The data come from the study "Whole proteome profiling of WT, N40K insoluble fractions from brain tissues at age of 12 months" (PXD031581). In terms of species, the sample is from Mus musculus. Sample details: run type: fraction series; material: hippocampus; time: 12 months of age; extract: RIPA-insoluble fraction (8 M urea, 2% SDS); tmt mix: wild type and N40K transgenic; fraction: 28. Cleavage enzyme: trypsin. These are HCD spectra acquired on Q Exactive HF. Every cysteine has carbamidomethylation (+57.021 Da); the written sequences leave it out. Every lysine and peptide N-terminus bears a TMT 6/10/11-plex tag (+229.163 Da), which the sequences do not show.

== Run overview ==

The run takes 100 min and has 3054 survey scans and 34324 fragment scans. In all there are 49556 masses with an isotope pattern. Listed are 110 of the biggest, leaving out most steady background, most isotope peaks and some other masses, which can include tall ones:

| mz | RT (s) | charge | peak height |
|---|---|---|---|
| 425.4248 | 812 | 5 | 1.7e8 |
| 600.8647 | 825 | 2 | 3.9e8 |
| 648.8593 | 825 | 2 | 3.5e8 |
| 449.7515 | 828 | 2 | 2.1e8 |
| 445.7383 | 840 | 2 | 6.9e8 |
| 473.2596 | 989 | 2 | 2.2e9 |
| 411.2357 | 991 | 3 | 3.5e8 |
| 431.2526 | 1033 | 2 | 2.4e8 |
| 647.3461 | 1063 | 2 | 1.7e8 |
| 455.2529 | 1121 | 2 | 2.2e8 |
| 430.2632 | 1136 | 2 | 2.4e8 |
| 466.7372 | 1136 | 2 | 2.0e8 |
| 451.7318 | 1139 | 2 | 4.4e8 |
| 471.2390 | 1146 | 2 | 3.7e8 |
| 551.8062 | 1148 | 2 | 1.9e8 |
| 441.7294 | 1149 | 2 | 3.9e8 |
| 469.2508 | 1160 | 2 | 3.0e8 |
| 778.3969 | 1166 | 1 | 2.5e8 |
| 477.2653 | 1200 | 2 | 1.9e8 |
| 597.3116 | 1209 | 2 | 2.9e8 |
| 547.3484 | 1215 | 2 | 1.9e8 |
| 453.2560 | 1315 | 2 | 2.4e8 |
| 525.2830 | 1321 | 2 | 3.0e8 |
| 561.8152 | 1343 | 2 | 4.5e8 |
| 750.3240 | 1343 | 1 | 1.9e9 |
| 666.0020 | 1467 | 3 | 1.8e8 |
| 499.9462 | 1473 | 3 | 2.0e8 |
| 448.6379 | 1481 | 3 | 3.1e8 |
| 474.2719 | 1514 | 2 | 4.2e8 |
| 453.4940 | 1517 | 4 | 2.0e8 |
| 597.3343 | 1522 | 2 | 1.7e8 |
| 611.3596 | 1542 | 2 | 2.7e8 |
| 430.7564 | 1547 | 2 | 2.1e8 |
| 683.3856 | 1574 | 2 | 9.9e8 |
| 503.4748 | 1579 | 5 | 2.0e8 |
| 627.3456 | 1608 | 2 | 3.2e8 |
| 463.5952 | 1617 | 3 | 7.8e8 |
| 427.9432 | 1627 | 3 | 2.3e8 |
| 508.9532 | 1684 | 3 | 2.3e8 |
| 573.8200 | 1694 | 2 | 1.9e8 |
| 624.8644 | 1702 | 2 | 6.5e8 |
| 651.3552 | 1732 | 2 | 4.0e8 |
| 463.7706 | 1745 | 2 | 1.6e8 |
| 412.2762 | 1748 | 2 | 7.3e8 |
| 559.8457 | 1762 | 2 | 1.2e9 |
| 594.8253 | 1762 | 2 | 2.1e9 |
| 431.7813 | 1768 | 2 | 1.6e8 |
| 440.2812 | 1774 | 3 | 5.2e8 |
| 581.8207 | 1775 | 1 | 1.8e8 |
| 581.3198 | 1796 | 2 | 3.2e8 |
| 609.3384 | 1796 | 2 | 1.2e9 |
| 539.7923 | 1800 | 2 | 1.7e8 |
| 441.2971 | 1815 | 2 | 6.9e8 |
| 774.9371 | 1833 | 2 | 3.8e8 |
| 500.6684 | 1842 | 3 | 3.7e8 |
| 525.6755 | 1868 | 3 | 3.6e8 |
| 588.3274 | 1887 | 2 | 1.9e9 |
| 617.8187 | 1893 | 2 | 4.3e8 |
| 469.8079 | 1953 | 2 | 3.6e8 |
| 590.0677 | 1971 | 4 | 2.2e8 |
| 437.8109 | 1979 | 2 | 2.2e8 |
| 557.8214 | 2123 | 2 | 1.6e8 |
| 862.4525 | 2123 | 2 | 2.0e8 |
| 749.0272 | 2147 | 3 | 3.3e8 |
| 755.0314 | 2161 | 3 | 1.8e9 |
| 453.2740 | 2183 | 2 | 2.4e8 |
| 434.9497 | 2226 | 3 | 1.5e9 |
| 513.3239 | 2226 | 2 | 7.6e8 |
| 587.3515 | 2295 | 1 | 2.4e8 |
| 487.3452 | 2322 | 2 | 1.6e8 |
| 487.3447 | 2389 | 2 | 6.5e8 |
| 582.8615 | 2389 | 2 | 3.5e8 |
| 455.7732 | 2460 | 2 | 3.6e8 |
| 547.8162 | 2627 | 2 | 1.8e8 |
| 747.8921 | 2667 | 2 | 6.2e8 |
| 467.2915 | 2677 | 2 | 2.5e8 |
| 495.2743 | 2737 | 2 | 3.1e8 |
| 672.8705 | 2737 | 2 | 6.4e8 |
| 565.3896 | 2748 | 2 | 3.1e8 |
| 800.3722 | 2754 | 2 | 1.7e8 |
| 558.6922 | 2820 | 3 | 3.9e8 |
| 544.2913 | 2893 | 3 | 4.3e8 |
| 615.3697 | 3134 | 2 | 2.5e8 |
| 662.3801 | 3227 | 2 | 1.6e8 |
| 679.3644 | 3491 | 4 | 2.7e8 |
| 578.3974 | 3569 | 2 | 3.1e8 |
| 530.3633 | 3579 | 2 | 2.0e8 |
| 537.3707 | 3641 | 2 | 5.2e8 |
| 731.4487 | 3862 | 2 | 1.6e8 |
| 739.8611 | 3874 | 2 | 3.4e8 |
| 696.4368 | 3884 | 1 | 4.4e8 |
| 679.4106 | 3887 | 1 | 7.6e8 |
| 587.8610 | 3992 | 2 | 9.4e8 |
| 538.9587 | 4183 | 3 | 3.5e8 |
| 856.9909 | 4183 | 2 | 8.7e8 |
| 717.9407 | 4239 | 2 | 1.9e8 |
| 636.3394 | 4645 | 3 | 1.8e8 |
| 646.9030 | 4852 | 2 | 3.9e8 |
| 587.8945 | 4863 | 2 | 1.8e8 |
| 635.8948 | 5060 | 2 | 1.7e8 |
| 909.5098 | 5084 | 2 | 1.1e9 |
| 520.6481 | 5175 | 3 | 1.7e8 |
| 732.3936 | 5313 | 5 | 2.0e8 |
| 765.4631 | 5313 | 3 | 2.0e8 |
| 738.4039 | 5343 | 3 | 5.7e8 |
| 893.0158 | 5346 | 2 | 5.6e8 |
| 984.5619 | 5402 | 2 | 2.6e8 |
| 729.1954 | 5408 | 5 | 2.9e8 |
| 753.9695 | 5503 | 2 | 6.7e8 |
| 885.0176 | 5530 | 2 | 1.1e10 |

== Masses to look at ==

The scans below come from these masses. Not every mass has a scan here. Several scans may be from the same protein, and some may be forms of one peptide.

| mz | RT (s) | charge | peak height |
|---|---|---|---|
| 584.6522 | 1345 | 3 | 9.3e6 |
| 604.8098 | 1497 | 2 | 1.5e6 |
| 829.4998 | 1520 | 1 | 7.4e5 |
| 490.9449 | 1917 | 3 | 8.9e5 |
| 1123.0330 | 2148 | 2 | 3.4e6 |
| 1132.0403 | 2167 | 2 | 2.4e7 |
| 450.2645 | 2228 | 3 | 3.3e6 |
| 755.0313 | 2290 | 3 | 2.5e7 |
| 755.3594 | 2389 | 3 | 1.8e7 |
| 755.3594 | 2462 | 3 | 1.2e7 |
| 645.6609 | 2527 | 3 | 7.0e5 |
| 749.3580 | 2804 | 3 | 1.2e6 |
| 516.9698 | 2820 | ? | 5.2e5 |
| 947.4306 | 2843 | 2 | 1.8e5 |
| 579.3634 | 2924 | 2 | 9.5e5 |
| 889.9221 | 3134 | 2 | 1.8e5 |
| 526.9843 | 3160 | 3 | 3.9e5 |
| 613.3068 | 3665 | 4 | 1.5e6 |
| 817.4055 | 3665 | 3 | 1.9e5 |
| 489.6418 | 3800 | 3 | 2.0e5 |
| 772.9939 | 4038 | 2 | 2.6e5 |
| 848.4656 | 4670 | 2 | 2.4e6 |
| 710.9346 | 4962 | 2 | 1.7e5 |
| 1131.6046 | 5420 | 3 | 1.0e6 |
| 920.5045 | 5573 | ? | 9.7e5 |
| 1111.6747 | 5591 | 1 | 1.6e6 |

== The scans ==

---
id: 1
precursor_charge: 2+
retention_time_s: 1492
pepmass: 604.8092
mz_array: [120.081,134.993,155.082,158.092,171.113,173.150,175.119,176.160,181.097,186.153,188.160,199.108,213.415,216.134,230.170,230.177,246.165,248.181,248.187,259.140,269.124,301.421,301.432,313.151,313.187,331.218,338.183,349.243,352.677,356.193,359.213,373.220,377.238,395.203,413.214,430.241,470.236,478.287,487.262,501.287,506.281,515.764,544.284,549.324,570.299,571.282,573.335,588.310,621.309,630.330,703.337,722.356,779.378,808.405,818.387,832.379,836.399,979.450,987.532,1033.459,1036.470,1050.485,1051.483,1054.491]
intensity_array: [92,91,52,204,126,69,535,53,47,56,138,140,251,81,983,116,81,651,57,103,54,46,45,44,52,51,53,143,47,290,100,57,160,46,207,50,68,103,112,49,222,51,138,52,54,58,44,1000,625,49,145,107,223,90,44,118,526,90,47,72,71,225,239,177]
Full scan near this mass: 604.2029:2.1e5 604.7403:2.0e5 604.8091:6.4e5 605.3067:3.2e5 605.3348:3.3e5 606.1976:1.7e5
Assignment: FEDTGGPTR
P(correct): 0.99
Peak annotations: 120.081 [F immonium], 155.082 [int GP], 158.092 [y1-NH3], 171.113 [int PT-CO], 175.119 [y1], 181.097 [int PT-H2O], 199.108 [int PT], 230.170 [intact tag], 259.140 [y2-NH3], 313.151 [int TGGP], 349.243 [a1], 356.193 [y3-NH3], 373.220 [y3], 377.238 [b1], 413.214 [y4-NH3], 430.241 [y4], 470.236 [y5-NH3], 478.287 [a2], 487.262 [y5], 506.281 [b2], 570.299 [y6-H2O], 571.282 [y6-NH3], 588.310 [y6], 621.309 [b3], 703.337 [y7], 722.356 [b4], 779.378 [b5], 808.405 [a6], 818.387 [b6-H2O], 832.379 [y8], 836.399 [b6]

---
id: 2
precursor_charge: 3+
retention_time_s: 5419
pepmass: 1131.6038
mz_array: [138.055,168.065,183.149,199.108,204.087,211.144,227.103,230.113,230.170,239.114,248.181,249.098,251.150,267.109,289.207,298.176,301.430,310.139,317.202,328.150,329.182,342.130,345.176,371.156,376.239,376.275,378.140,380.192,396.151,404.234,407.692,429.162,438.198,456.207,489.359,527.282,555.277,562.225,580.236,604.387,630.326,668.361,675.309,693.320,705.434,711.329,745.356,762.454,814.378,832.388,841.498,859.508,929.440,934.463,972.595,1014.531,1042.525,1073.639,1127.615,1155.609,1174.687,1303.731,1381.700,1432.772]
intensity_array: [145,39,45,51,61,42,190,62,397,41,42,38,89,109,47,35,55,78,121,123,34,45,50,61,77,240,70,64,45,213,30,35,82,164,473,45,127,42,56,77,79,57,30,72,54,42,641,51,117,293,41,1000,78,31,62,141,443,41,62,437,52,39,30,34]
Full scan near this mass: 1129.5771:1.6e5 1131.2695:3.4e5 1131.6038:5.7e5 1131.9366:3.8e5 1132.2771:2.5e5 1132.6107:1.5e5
Assignment: SSPEDSPIIPETQVLHEETTIPGTDLK selected as M+1
P(correct): 0.98
Peak annotations: 183.149 [int PI-CO], 199.108 [int PE-CO], 211.144 [int PI], 227.103 [int PE], 230.113 [int TQ], 230.170 [intact tag], 239.114 [int HE-CO], 249.098 [int HE-H2O], 251.150 [int LH], 267.109 [int HE], 289.207 [a1], 298.176 [int SPI], 310.139 [int PET-H2O], 317.202 [b1], 328.150 [int PET], 329.182 [int TQV], 342.130 [int PED], 371.156 [int PGTD], 376.239 [a2], 376.275 [y1], 378.140 [int HEE-H2O], 380.192 [int LHE], 396.151 [int HEE], 404.234 [b2], 429.162 [int SPED], 456.207 [int PETQ], 489.359 [y2], 555.277 [int PETQV], 604.387 [y3], 630.326 [b4], 668.361 [int PETQVL], 705.434 [y4], 745.356 [b5], 762.454 [y5], 814.378 [b6-H2O], 832.388 [b6], 841.498 [y6-H2O], 859.508 [y6], 929.440 [b7], 972.595 [y7], 1014.531 [a8], 1042.525 [b8], 1073.639 [y8], 1127.615 [a9], 1155.609 [b9], 1174.687 [y9], 1303.731 [y10], 1381.700 [b11], 1432.772 [y11]

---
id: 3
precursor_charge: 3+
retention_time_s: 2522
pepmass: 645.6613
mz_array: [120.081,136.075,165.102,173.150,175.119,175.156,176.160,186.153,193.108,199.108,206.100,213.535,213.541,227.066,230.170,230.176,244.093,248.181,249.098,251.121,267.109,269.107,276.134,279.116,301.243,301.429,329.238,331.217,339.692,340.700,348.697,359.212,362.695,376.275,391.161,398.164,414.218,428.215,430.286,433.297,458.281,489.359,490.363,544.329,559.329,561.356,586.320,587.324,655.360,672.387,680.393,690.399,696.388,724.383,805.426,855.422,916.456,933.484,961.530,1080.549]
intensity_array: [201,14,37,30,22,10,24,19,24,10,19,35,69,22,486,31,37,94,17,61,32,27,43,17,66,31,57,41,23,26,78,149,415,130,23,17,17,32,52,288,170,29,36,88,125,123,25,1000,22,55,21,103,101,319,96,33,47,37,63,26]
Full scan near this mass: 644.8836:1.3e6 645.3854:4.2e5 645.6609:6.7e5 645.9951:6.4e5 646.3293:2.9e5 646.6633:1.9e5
Assignment: EVEHMFQDEQGK
P(correct): 0.99
Peak annotations: 120.081 [F immonium], 230.170 [intact tag], 244.093 [int QD], 249.098 [int EH-H2O], 251.121 [int MF-CO], 267.109 [int EH], 269.107 [int HM], 276.134 [int FQ], 279.116 [int MF], 331.217 [a1], 359.212 [b1], 362.695 [b4++], 376.275 [y1], 391.161 [int FQD], 428.215 [b5++], 430.286 [a2], 433.297 [y2], 458.281 [b2], 544.329 [y3-NH3], 559.329 [a3], 561.356 [y3], 587.324 [b3], 672.387 [y4-H2O], 690.399 [y4], 696.388 [a4], 724.383 [b4], 805.426 [y5], 855.422 [b5], 916.456 [y6-NH3], 933.484 [y6], 1080.549 [y7]

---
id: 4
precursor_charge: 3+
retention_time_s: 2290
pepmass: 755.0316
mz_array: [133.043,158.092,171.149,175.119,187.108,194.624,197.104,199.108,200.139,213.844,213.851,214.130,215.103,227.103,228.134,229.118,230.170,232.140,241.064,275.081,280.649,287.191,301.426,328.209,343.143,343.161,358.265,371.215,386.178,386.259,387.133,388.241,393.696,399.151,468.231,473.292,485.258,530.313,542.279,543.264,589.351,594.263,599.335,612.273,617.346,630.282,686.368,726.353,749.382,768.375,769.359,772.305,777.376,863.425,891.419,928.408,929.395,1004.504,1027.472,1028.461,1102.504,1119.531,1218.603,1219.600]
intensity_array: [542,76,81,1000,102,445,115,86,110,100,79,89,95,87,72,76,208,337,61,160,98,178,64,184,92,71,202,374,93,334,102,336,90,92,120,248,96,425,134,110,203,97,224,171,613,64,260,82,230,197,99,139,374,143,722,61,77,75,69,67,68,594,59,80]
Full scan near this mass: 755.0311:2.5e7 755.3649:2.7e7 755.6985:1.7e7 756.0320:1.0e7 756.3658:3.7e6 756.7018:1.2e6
Assignment: GVSGSCNIDVVCPEGDGRR
P(correct): 0.99
Peak annotations: 133.043 [C(cam) immonium], 158.092 [y1-NH3], 175.119 [y1], 187.108 [int VS], 194.624 [y3++], 199.108 [int PE-CO], 200.139 [int NI-CO], 214.130 [int GR], 215.103 [int DV], 227.103 [int PE], 228.134 [int NI], 229.118 [int ID], 230.170 [intact tag], 275.081 [int CN], 280.649 [y5++], 287.191 [b1], 343.161 [int NID], 358.265 [a2], 371.215 [y3-NH3], 386.178 [int GDGR], 386.259 [b2], 387.133 [int CPE], 388.241 [y3], 393.696 [y7++], 399.151 [int PEGD], 473.292 [b3], 485.258 [y4-H2O], 530.313 [b4], 542.279 [y5-H2O], 543.264 [y5-NH3], 589.351 [a5], 599.335 [b5-H2O], 612.273 [int PEGDGR], 617.346 [b5], 749.382 [a6], 768.375 [y7-H2O], 769.359 [y7-NH3], 777.376 [b6], 863.425 [a7], 891.419 [b7], 928.408 [y8-H2O], 929.395 [y8-NH3], 1004.504 [b8], 1027.472 [y9-H2O], 1028.461 [y9-NH3], 1102.504 [b9-NH3], 1119.531 [b9], 1218.603 [b10], 1219.600 [b10 M+1]

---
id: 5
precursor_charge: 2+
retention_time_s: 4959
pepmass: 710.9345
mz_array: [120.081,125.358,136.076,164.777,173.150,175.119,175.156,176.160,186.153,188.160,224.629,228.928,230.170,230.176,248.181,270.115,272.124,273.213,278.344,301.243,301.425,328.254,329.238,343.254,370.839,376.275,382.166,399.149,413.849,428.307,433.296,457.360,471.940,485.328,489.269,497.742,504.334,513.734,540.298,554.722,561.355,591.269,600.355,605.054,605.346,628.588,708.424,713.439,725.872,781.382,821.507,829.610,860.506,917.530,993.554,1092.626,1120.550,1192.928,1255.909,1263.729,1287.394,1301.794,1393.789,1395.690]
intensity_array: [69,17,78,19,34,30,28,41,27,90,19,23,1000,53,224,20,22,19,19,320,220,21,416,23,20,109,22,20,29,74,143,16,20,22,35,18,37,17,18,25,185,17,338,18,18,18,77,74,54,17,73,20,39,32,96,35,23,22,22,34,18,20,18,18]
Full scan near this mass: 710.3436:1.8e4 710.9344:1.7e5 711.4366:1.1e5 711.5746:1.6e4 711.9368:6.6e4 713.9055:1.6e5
Assignment: VVGDLFGAGK
P(correct): 0.99
Peak annotations: 120.081 [F immonium], 230.170 [intact tag], 272.124 [int VGD], 301.243 [a1], 329.238 [b1], 376.275 [y1], 428.307 [b2], 433.296 [y2], 485.328 [b3], 504.334 [y3], 561.355 [y4], 600.355 [b4], 708.424 [y5], 713.439 [b5], 821.507 [y6], 860.506 [b6], 917.530 [b7], 993.554 [y8], 1092.626 [y9]

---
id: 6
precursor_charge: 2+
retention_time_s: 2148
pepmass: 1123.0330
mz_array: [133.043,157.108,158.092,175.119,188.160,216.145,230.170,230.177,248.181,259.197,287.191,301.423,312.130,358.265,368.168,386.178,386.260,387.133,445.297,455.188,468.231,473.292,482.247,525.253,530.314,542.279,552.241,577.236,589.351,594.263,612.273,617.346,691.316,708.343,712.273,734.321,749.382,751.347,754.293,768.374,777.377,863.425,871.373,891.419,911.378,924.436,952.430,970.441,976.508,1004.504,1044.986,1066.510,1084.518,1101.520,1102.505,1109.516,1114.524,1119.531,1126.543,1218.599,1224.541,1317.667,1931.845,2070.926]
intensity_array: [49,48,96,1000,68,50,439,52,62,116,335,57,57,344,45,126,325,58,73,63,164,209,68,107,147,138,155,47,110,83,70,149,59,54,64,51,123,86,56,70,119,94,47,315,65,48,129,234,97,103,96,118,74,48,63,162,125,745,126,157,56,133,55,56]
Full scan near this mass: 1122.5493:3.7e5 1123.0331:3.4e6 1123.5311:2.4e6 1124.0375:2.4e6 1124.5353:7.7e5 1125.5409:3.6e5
Relative to scan 4, this peptide measures about 18.02 Da lighter. Shared peaks include scan 4's b4, b5, b6, b7, b8, b9, b10 and y1.
Assignment: GVSGSCNIDVVCPEGD(-18.01)GRR
P(correct): 0.85
Peak annotations: 133.043 [C(cam) immonium], 157.108 [y1-H2O], 158.092 [y1-NH3], 175.119 [y1], 230.170 [intact tag], 259.197 [a1], 287.191 [b1], 358.265 [a2], 368.168 [int GD(-18.01)GR], 386.260 [b2], 387.133 [int CPE], 445.297 [a3], 468.231 [y4-NH3], 473.292 [b3], 525.253 [y5-NH3], 530.314 [b4], 542.279 [y5], 589.351 [a5], 594.263 [int PEGD(-18.01)GR], 617.346 [b5], 749.382 [a6], 751.347 [y7-NH3], 768.374 [y7], 777.377 [b6], 863.425 [a7], 891.419 [b7], 911.378 [y8-NH3], 976.508 [a8], 1004.504 [b8], 1101.520 [b9-H2O], 1102.505 [b9-NH3], 1109.516 [y10-NH3], 1114.524 [precursor-NH3++], 1119.531 [b9], 1126.543 [y10], 1218.599 [b10], 1224.541 [y11-NH3], 1317.667 [b11]

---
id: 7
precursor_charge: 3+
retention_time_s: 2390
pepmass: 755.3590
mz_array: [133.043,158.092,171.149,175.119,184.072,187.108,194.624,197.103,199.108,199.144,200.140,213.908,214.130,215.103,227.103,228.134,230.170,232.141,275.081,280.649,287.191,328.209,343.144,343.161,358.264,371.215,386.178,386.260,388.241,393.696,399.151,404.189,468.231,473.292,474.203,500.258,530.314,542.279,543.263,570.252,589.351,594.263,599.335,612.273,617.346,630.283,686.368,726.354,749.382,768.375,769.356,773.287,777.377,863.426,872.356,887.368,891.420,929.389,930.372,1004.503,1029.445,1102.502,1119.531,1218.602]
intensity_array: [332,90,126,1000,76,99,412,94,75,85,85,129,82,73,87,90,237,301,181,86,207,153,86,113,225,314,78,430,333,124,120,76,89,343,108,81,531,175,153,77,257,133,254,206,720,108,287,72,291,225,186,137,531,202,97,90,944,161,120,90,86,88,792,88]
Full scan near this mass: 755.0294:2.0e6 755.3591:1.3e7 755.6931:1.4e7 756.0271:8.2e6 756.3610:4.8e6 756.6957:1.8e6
Assignment: GVSGSCNIDVVCPEGDGRR selected as M+1
P(correct): 0.65
Peak annotations: 133.043 [C(cam) immonium], 158.092 [y1-NH3], 171.149 [int VV-CO], 175.119 [y1], 187.108 [int VS], 194.624 [y3++], 199.108 [int PE-CO], 199.144 [int VV], 200.140 [int NI-CO], 214.130 [int GR], 215.103 [int DV], 227.103 [int PE], 228.134 [int NI], 230.170 [intact tag], 275.081 [int CN], 280.649 [y5++], 287.191 [b1], 343.161 [int NID], 358.264 [a2], 371.215 [y3-NH3], 386.178 [int GDGR], 386.260 [b2], 388.241 [y3], 393.696 [y7++], 399.151 [int PEGD], 473.292 [b3], 474.203 [int DVVC], 530.314 [b4], 542.279 [y5-H2O], 543.263 [y5-NH3], 589.351 [a5], 599.335 [b5-H2O], 612.273 [int PEGDGR], 617.346 [b5], 749.382 [a6], 768.375 [y7-H2O], 769.356 [y7-NH3], 777.377 [b6], 863.426 [a7], 891.420 [b7], 929.389 [y8-NH3], 1004.503 [b8], 1102.502 [b9-NH3], 1119.531 [b9], 1218.602 [b10]

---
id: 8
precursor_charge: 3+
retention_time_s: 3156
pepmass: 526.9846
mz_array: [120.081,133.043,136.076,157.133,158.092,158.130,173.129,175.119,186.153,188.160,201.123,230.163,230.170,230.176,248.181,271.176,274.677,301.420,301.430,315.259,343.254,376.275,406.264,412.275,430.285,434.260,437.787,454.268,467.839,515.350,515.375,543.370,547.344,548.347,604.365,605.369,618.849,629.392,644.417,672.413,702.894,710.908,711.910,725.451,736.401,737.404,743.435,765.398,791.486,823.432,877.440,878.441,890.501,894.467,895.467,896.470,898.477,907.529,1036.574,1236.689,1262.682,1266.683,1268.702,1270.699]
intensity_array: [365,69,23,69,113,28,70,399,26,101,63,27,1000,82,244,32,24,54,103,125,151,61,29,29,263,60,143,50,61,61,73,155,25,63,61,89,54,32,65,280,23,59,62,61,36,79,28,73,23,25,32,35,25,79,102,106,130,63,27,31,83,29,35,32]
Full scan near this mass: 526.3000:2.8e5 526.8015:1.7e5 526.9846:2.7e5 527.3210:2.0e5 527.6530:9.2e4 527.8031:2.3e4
Assignment: ISLEFNNKR
P(correct): 0.98
Peak annotations: 120.081 [F immonium], 158.092 [y1-NH3], 175.119 [y1], 230.170 [intact tag], 315.259 [a1], 343.254 [b1], 412.275 [b2-H2O], 430.285 [b2], 454.268 [y5++], 515.350 [y2-NH3], 515.375 [a3], 543.370 [b3], 618.849 [y8++], 629.392 [y3-NH3], 644.417 [a4], 672.413 [b4], 743.435 [y4-NH3], 890.501 [y5-NH3], 907.529 [y5], 1036.574 [y6], 1236.689 [y8]

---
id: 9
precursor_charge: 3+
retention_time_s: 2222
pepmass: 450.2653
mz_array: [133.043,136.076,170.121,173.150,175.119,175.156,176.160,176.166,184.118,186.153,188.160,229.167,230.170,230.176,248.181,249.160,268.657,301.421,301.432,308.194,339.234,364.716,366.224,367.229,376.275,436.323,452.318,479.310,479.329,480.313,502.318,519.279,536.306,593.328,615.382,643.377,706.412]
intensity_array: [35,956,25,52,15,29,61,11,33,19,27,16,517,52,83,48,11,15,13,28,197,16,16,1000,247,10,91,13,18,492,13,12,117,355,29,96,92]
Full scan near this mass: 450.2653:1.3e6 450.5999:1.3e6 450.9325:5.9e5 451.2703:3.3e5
Assignment: HIYLGCK
P(correct): 0.99
Peak annotations: 133.043 [C(cam) immonium], 136.076 [Y immonium], 184.118 [b1++], 230.170 [intact tag], 268.657 [y2++], 339.234 [a1], 367.229 [b1], 376.275 [y1], 452.318 [a2], 480.313 [b2], 519.279 [y2-NH3], 536.306 [y2], 593.328 [y3], 615.382 [a3], 643.377 [b3], 706.412 [y4]

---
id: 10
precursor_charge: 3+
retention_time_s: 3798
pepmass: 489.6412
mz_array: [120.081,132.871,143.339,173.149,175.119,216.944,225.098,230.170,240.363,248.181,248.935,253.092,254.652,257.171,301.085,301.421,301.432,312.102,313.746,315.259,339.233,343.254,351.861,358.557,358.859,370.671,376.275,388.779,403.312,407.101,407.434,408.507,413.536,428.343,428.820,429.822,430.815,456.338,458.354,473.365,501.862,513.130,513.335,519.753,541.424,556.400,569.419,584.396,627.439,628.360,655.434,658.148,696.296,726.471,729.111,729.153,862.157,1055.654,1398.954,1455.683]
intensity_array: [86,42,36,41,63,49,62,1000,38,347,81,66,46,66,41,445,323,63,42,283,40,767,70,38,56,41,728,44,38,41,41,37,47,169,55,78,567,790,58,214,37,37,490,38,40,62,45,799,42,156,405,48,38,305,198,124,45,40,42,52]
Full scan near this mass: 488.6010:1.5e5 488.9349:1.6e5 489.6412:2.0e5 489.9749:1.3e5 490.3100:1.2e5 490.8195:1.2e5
Assignment: ILQAALDHK
P(correct): 0.99
Peak annotations: 225.098 [int DH-CO], 230.170 [intact tag], 253.092 [int DH], 257.171 [y2++], 315.259 [a1], 343.254 [b1], 376.275 [y1], 428.343 [a2], 456.338 [b2], 513.335 [y2], 556.400 [a3], 584.396 [b3], 627.439 [a4], 628.360 [y3], 655.434 [b4], 726.471 [b5]

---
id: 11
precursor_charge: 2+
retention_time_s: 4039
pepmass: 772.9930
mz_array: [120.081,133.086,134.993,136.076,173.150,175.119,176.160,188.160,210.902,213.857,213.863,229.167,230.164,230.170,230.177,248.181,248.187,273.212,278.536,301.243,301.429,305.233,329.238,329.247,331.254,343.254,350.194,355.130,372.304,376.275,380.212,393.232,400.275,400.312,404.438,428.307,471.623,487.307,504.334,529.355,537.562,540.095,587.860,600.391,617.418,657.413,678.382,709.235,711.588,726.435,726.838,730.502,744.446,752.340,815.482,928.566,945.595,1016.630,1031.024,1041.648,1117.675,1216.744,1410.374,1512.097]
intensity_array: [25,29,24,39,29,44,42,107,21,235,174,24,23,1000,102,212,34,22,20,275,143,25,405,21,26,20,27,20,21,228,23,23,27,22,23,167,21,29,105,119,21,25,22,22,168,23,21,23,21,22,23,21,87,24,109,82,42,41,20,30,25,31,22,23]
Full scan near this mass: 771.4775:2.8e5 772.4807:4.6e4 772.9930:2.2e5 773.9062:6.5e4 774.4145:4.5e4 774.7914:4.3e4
Assignment: VVTAGSAILQK
P(correct): 0.99
Peak annotations: 230.170 [intact tag], 301.243 [a1], 329.238 [b1], 376.275 [y1], 400.312 [a2], 428.307 [b2], 487.307 [y2-NH3], 504.334 [y2], 529.355 [b3], 600.391 [b4], 617.418 [y3], 657.413 [b5], 726.435 [b6-H2O], 730.502 [y4], 744.446 [b6], 815.482 [b7], 928.566 [b8], 945.595 [y7], 1016.630 [y8], 1041.648 [b9], 1117.675 [y9], 1216.744 [y10]

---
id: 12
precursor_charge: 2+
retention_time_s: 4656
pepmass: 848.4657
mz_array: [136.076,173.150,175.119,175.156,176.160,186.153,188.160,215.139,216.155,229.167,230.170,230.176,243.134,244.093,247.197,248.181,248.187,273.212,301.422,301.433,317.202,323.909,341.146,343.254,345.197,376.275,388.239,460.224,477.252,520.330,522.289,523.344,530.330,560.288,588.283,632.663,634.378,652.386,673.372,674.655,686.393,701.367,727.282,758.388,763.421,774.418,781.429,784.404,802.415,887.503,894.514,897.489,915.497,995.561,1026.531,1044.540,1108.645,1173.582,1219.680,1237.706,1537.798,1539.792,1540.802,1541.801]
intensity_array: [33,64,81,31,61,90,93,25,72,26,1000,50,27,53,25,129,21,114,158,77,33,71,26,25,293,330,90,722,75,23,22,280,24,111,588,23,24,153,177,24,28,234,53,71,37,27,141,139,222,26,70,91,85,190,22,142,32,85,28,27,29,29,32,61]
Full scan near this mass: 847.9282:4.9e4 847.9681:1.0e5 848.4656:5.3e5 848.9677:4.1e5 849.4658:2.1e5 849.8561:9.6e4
Assignment: DDQITLEEFK
P(correct): 0.99
Peak annotations: 215.139 [int IT], 230.170 [intact tag], 243.134 [int LE], 244.093 [int DQ], 317.202 [a1], 345.197 [b1], 376.275 [y1], 460.224 [b2], 523.344 [y2], 560.288 [a3], 588.283 [b3], 634.378 [y3-H2O], 652.386 [y3], 673.372 [a4], 701.367 [b4], 763.421 [y4-H2O], 774.418 [a5], 781.429 [y4], 784.404 [b5-H2O], 802.415 [b5], 887.503 [a6], 894.514 [y5], 897.489 [b6-H2O], 915.497 [b6], 995.561 [y6], 1026.531 [b7-H2O], 1044.540 [b7], 1108.645 [y7], 1173.582 [b8], 1219.680 [y8-NH3]

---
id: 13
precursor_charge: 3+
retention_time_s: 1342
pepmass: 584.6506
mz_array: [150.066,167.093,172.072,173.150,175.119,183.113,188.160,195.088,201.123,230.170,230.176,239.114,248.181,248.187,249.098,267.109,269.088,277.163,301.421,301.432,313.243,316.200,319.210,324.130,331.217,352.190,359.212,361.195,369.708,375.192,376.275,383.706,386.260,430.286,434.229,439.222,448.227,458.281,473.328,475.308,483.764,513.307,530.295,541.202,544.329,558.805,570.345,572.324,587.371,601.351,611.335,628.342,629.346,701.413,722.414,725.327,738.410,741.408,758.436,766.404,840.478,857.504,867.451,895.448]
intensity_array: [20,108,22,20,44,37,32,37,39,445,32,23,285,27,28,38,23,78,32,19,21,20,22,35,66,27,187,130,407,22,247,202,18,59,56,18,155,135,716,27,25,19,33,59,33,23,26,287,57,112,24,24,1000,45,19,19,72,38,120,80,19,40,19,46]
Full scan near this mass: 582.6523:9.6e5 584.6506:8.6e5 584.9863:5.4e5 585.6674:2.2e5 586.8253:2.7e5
Assignment: EVNGHEVGNNPK
P(correct): 0.90
Peak annotations: 167.093 [int GH-CO], 172.072 [int NG], 195.088 [int GH], 230.170 [intact tag], 239.114 [int HE-CO], 249.098 [int HE-H2O], 267.109 [int HE], 324.130 [int GHE], 331.217 [a1], 359.212 [b1], 375.192 [b5-NH3++], 376.275 [y1], 383.706 [b5++], 430.286 [a2], 439.222 [b6-H2O++], 448.227 [b6++], 458.281 [b2], 473.328 [y2], 544.329 [a3], 570.345 [y3-NH3], 572.324 [b3], 587.371 [y3], 601.351 [a4], 611.335 [b4-H2O], 629.346 [b4], 701.413 [y4], 738.410 [a5], 741.408 [y5-NH3], 758.436 [y5], 766.404 [b5], 840.478 [y6-NH3], 857.504 [y6], 867.451 [a6], 895.448 [b6]

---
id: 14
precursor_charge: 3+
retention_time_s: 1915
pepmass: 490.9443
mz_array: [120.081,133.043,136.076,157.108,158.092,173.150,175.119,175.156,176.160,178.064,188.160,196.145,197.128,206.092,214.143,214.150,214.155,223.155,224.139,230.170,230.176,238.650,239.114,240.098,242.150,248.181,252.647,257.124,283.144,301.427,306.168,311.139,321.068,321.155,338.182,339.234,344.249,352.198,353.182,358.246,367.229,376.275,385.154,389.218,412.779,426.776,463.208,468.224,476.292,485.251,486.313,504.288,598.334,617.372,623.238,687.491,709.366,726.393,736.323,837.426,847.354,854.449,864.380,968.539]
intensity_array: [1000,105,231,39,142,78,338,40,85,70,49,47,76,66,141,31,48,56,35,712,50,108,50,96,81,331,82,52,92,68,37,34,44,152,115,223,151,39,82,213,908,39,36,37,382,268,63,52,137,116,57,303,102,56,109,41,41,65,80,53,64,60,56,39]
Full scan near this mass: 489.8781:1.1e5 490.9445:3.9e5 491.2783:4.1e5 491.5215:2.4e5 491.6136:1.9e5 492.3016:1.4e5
Assignment: HHLQQLFYR
P(correct): 0.99
Peak annotations: 120.081 [F immonium], 136.076 [Y immonium], 157.108 [y1-H2O], 158.092 [y1-NH3], 175.119 [y1], 214.155 [int LQ-CO], 230.170 [intact tag], 242.150 [int LQ], 252.647 [b2++], 257.124 [int QQ], 283.144 [int FY-CO], 311.139 [int FY], 321.155 [y2-NH3], 338.182 [y2], 339.234 [a1], 367.229 [b1], 389.218 [int QLF], 468.224 [y3-NH3], 476.292 [a2], 485.251 [y3], 504.288 [b2], 598.334 [y4], 617.372 [b3], 709.366 [y5-NH3], 726.393 [y5], 837.426 [y6-NH3], 854.449 [y6]

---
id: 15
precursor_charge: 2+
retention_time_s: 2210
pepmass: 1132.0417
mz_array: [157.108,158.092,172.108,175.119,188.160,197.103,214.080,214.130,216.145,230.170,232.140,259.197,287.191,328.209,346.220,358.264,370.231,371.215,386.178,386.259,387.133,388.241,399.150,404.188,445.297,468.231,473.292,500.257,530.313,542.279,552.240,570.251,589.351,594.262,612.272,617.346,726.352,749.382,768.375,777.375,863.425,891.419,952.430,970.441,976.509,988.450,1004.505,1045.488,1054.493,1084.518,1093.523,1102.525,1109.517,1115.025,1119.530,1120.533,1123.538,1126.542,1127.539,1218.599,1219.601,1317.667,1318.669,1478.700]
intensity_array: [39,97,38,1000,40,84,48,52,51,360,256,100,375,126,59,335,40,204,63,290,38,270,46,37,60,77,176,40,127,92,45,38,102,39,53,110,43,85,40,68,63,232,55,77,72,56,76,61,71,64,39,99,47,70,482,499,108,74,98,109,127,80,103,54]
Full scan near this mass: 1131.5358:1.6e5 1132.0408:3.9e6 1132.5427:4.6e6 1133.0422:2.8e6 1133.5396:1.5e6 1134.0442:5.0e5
Same neutral mass as scan 4, at another charge. Recurring here: that scan's b5, b6, b7, b8, b9, b10, y1 and y3.
Assignment: GVSGSCNIDVVCPEGDGRR
P(correct): 0.99
Peak annotations: 157.108 [y1-H2O], 158.092 [y1-NH3], 175.119 [y1], 214.130 [int GR], 230.170 [intact tag], 259.197 [a1], 287.191 [b1], 358.264 [a2], 370.231 [y3-H2O], 371.215 [y3-NH3], 386.178 [int GDGR], 386.259 [b2], 387.133 [int CPE], 388.241 [y3], 399.150 [int PEGD], 445.297 [a3], 473.292 [b3], 530.313 [b4], 542.279 [y5-H2O], 589.351 [a5], 612.272 [int PEGDGR], 617.346 [b5], 749.382 [a6], 768.375 [y7-H2O], 777.375 [b6], 863.425 [a7], 891.419 [b7], 976.509 [a8], 1004.505 [b8], 1045.488 [y9], 1119.530 [b9], 1120.533 [b9 M+1], 1123.538 [precursor-NH3++], 1126.542 [y10-H2O], 1127.539 [y10-H2O M+1], 1218.599 [b10], 1219.601 [b10 M+1], 1317.667 [b11], 1318.669 [b11 M+1]

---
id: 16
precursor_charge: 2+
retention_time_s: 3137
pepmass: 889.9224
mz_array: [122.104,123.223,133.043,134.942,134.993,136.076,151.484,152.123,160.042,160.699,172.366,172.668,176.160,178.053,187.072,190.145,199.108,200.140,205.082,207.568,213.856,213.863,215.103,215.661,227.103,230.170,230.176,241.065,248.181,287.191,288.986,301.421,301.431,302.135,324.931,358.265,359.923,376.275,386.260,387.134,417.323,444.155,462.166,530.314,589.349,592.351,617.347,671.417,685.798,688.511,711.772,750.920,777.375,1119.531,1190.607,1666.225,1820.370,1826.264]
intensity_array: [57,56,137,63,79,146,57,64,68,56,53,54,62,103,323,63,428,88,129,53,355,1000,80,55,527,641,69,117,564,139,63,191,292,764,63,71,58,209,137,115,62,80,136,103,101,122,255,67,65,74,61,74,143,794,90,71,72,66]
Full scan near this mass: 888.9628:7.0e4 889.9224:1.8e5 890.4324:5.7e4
Relative to scan 15, the neutral mass is about 484.24 Da lighter. Shared peaks include scan 15's b1, b2, b4, b5, b6 and b9.
Assignment: GVSGSCNIDVVCPEG
P(correct): 0.99
Peak annotations: 133.043 [C(cam) immonium], 187.072 [y2-H2O], 205.082 [y2], 230.170 [intact tag], 287.191 [b1], 302.135 [y3], 358.265 [a2], 386.260 [b2], 387.134 [int CPE], 444.155 [y4-H2O], 462.166 [y4], 530.314 [b4], 589.349 [a5], 617.347 [b5], 777.375 [b6], 1119.531 [b9]

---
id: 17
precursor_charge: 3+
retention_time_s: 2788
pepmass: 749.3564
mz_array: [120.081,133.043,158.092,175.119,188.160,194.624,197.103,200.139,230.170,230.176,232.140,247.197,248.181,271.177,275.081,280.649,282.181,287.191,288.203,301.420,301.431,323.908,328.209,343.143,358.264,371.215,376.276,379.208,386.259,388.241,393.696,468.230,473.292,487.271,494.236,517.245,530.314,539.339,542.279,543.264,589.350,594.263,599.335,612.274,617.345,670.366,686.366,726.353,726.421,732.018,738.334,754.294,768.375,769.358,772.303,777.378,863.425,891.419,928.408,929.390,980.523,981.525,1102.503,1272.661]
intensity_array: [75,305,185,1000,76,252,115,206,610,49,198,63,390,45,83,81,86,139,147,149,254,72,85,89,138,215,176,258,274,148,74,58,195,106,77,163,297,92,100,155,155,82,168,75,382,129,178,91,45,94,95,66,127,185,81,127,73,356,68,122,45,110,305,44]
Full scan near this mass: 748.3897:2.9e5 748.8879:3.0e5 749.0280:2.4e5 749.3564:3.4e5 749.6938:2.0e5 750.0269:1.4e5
Assignment: GVSGSCN(-17.03)IDVVCPEGDGRR
P(correct): 0.45
Peak annotations: 133.043 [C(cam) immonium], 158.092 [y1-NH3], 175.119 [y1], 194.624 [y3++], 230.170 [intact tag], 280.649 [y5++], 287.191 [b1], 358.264 [a2], 371.215 [y3-NH3], 386.259 [b2], 388.241 [y3], 393.696 [y7++], 473.292 [b3], 530.314 [b4], 542.279 [y5-H2O], 543.264 [y5-NH3], 589.350 [a5], 599.335 [b5-H2O], 612.274 [int PEGDGR], 617.345 [b5], 768.375 [y7-H2O], 769.358 [y7-NH3], 777.378 [b6], 928.408 [y8-H2O], 929.390 [y8-NH3], 1102.503 [b9]

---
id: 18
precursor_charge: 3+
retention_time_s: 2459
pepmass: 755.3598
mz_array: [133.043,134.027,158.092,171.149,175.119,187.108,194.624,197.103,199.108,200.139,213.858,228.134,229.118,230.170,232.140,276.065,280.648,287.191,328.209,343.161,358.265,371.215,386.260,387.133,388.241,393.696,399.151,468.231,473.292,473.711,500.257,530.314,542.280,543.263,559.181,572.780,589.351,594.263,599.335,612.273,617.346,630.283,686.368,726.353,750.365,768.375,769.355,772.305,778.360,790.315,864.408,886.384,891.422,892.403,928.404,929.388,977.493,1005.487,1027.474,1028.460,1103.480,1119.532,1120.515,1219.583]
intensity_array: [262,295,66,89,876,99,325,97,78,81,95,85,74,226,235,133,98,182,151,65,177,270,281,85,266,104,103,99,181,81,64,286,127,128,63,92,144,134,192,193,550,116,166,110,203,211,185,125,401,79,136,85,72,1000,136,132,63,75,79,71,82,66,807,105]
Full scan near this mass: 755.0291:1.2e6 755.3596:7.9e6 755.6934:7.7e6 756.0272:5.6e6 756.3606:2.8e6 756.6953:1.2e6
Compared with scan 4, this peptide measures about 0.98 Da heavier. Shared peaks include that scan's b3, b4, b5, y1, y3, y3++, y5++ and y7++. Moved by the same mass: that scan's b7 to 892.403, b8 to 1005.487, b9 to 1120.515, b10 to 1219.583.
Assignment: GVSGSCN(+0.98)IDVVCPEGDGRR
P(correct): 0.98
Peak annotations: 133.043 [C(cam) immonium], 158.092 [y1-NH3], 175.119 [y1], 187.108 [int VS], 194.624 [y3++], 229.118 [int N(+0.98)I], 230.170 [intact tag], 276.065 [int CN(+0.98)], 280.648 [y5++], 287.191 [b1], 358.265 [a2], 371.215 [y3-NH3], 386.260 [b2], 387.133 [int CPE], 388.241 [y3], 393.696 [y7++], 399.151 [int PEGD], 473.292 [b3], 473.711 [y8++], 530.314 [b4], 542.280 [y5-H2O], 543.263 [y5-NH3], 572.780 [y10++], 589.351 [a5], 599.335 [b5-H2O], 612.273 [int PEGDGR], 617.346 [b5], 768.375 [y7-H2O], 769.355 [y7-NH3], 864.408 [a7], 892.403 [b7], 928.404 [y8-H2O], 929.388 [y8-NH3], 977.493 [a8], 1005.487 [b8], 1027.474 [y9-H2O], 1028.460 [y9-NH3], 1103.480 [b9-NH3], 1120.515 [b9], 1219.583 [b10]

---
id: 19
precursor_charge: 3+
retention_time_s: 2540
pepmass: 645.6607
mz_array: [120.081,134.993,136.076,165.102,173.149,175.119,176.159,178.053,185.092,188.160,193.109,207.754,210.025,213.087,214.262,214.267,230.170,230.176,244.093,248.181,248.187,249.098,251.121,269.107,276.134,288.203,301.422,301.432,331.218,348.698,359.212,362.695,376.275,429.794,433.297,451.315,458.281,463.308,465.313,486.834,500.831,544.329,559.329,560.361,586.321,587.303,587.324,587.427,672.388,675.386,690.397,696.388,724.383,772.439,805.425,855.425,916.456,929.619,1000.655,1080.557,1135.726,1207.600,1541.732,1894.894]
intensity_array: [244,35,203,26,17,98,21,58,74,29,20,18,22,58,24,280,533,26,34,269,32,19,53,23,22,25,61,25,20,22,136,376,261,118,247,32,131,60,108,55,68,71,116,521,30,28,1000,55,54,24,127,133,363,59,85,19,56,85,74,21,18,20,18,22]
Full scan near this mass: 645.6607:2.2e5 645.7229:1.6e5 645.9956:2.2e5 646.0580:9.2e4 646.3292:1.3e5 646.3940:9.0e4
The same precursor as scan 3 and at about the same time. Recurring here: scan 3's b4, b4++, b5, y1, y2, y4, y5 and y7.
Assignment: EVEHMFQDEQGK
P(correct): 0.99
Peak annotations: 120.081 [F immonium], 230.170 [intact tag], 244.093 [int QD], 269.107 [int HM], 276.134 [int FQ], 331.218 [a1], 359.212 [b1], 362.695 [b4++], 376.275 [y1], 433.297 [y2], 458.281 [b2], 544.329 [y3-NH3], 559.329 [a3], 587.324 [b3], 672.388 [y4-H2O], 690.397 [y4], 696.388 [a4], 724.383 [b4], 805.425 [y5], 855.425 [b5], 916.456 [y6-NH3], 1080.557 [y7]

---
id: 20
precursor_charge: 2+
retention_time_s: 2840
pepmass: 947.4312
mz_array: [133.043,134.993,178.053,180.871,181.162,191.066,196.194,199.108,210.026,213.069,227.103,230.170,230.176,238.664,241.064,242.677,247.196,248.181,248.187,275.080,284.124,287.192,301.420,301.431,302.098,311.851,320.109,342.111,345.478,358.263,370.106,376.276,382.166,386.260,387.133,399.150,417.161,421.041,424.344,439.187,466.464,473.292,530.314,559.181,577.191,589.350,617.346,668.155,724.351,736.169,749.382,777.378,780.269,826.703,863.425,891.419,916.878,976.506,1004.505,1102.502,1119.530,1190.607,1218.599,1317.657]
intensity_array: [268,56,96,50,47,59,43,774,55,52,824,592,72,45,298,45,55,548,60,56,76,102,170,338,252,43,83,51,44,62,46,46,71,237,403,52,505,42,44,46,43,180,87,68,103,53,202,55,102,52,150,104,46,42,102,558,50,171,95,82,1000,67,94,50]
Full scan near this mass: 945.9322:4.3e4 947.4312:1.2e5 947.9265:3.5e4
Relative to scan 16, this peptide measures about 115.02 Da heavier. The peaks in common include that scan's b1, b2, b4, b5, b6 and b9. Shifted by that mass: scan 16's y3 to 417.161 (y4 here), y4 to 577.191 (y5 here).
Assignment: GVSGSCNIDVVCPEGD
P(correct): 0.99
Peak annotations: 133.043 [C(cam) immonium], 191.066 [y2], 230.170 [intact tag], 284.124 [int PEG], 287.192 [b1], 302.098 [y3-H2O], 320.109 [y3], 358.263 [a2], 386.260 [b2], 387.133 [int CPE], 399.150 [y4-H2O], 417.161 [y4], 473.292 [b3], 530.314 [b4], 559.181 [y5-H2O], 577.191 [y5], 589.350 [a5], 617.346 [b5], 749.382 [a6], 777.378 [b6], 863.425 [a7], 891.419 [b7], 976.506 [a8], 1004.505 [b8], 1102.502 [b9-NH3], 1119.530 [b9], 1190.607 [a10], 1218.599 [b10], 1317.657 [b11]

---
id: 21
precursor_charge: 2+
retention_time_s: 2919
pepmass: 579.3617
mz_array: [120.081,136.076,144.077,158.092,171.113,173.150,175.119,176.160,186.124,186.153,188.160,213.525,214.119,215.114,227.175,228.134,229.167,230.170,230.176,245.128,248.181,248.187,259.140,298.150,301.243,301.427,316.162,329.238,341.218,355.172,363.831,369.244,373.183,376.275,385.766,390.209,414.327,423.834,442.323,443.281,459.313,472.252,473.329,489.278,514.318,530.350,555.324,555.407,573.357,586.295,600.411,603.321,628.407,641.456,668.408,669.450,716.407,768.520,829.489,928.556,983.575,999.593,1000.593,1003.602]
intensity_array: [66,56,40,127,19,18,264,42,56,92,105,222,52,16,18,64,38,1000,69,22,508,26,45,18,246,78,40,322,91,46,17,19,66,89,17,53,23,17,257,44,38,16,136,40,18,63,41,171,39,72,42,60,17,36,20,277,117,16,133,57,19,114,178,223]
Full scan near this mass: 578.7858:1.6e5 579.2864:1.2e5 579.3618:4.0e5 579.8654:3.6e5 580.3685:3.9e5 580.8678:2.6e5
Assignment: VILNVGGTR
P(correct): 0.85
Peak annotations: 158.092 [y1-NH3], 175.119 [y1], 214.119 [int VGG], 230.170 [intact tag], 259.140 [y2-NH3], 301.243 [a1], 316.162 [y3-NH3], 329.238 [b1], 341.218 [int ILN], 373.183 [y4-NH3], 390.209 [y4], 414.327 [a2], 442.323 [b2], 472.252 [y5-NH3], 489.278 [y5], 555.407 [b3], 586.295 [y6-NH3], 603.321 [y6], 641.456 [a4], 669.450 [b4], 716.407 [y7], 768.520 [b5], 829.489 [y8]

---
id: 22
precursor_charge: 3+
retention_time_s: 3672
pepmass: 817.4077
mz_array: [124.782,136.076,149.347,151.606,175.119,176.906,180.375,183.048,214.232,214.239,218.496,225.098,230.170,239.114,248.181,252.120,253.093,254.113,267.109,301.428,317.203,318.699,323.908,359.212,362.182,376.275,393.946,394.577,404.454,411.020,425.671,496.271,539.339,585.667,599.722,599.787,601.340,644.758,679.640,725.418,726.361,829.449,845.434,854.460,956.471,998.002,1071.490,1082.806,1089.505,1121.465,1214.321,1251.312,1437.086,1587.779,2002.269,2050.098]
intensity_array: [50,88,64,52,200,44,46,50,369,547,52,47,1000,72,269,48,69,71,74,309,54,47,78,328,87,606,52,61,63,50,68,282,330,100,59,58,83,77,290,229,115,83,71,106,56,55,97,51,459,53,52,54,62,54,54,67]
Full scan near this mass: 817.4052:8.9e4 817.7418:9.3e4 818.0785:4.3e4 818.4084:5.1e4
Assignment: EHTEFTDHELQEWYK
P(correct): 0.99
Peak annotations: 136.076 [Y immonium], 230.170 [intact tag], 359.212 [b1], 376.275 [y1], 496.271 [b2], 539.339 [y2], 725.418 [y3], 726.361 [b4], 854.460 [y4], 956.471 [b6-H2O], 1071.490 [b7-H2O], 1089.505 [b7]

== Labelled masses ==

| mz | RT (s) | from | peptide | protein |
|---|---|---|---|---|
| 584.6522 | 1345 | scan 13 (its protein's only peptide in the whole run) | EVNGHEVGNNPK | Pals2 (rests on one peptide) |
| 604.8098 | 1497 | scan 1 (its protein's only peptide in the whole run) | FEDTGGPTR | Pgbd5 (rests on one peptide) |
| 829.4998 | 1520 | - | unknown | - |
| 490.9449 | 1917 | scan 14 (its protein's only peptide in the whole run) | HHLQQLFYR | Slc39a6 (rests on one peptide) |
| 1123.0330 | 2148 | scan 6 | GVSGSCNIDVVCPEGD(-18.01)GRR | Protease 1 (P15636) of Achromobacter lyticus, a contaminant |
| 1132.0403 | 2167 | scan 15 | GVSGSCNIDVVCPEGDGRR | Protease 1 (P15636) of Achromobacter lyticus, a contaminant |
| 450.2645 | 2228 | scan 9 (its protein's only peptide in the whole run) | HIYLGCK | Efr3a (rests on one peptide) |
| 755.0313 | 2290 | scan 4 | GVSGSCNIDVVCPEGDGRR | Protease 1 (P15636) of Achromobacter lyticus, a contaminant |
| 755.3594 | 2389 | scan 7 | GVSGSCNIDVVCPEGDGRR selected as M+1 (uncertain) | Protease 1 (P15636) of Achromobacter lyticus, a contaminant, if the peptide is right |
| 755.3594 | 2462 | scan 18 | GVSGSCN(+0.98)IDVVCPEGDGRR | Protease 1 (P15636) of Achromobacter lyticus, a contaminant |
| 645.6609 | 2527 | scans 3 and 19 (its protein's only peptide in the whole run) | EVEHMFQDEQGK | Ankrd26 (rests on one peptide) |
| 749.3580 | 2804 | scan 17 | GVSGSCN(-17.03)IDVVCPEGDGRR (only a guess) | Protease 1 (P15636) of Achromobacter lyticus, a contaminant, if the peptide is right |
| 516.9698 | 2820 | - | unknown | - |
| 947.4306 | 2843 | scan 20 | GVSGSCNIDVVCPEGD | Protease 1 (P15636) of Achromobacter lyticus, a contaminant |
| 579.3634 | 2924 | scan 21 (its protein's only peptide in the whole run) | VILNVGGTR | Kcnc2 (rests on one peptide) |
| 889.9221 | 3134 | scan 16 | GVSGSCNIDVVCPEG | Protease 1 (P15636) of Achromobacter lyticus, a contaminant |
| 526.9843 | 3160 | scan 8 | ISLEFNNKR | Dgkh |
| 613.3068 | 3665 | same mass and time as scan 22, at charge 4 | EHTEFTDHELQEWYK | Hpcal1 |
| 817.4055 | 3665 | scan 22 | EHTEFTDHELQEWYK | Hpcal1 |
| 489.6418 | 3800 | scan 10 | ILQAALDHK | Mtr |
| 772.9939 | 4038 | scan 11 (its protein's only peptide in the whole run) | VVTAGSAILQK | Virma (rests on one peptide) |
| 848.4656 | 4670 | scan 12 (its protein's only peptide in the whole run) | DDQITLEEFK | Hpcal4 (rests on one peptide) |
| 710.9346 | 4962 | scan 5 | VVGDLFGAGK | Mtr |
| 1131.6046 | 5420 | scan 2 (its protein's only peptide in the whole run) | SSPEDSPIIPETQVLHEETTIPGTDLK selected as M+1 | Tenm3 (rests on one peptide) |
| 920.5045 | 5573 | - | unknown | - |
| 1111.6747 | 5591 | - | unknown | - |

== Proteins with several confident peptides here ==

- Scans 4, 6, 15, 16, 18 and 20: 3 peptides of Protease 1 (P15636, Achromobacter lyticus), a common contaminant. These scans cover residues 206-224 of its 653 residues. Scans 7 and 17 may belong here too.
- Scans 5 and 10: 2 peptides of Methionine synthase (Mtr, A6H5Y3). These scans cover residues 706-715 and 803-811 of its 1253 residues.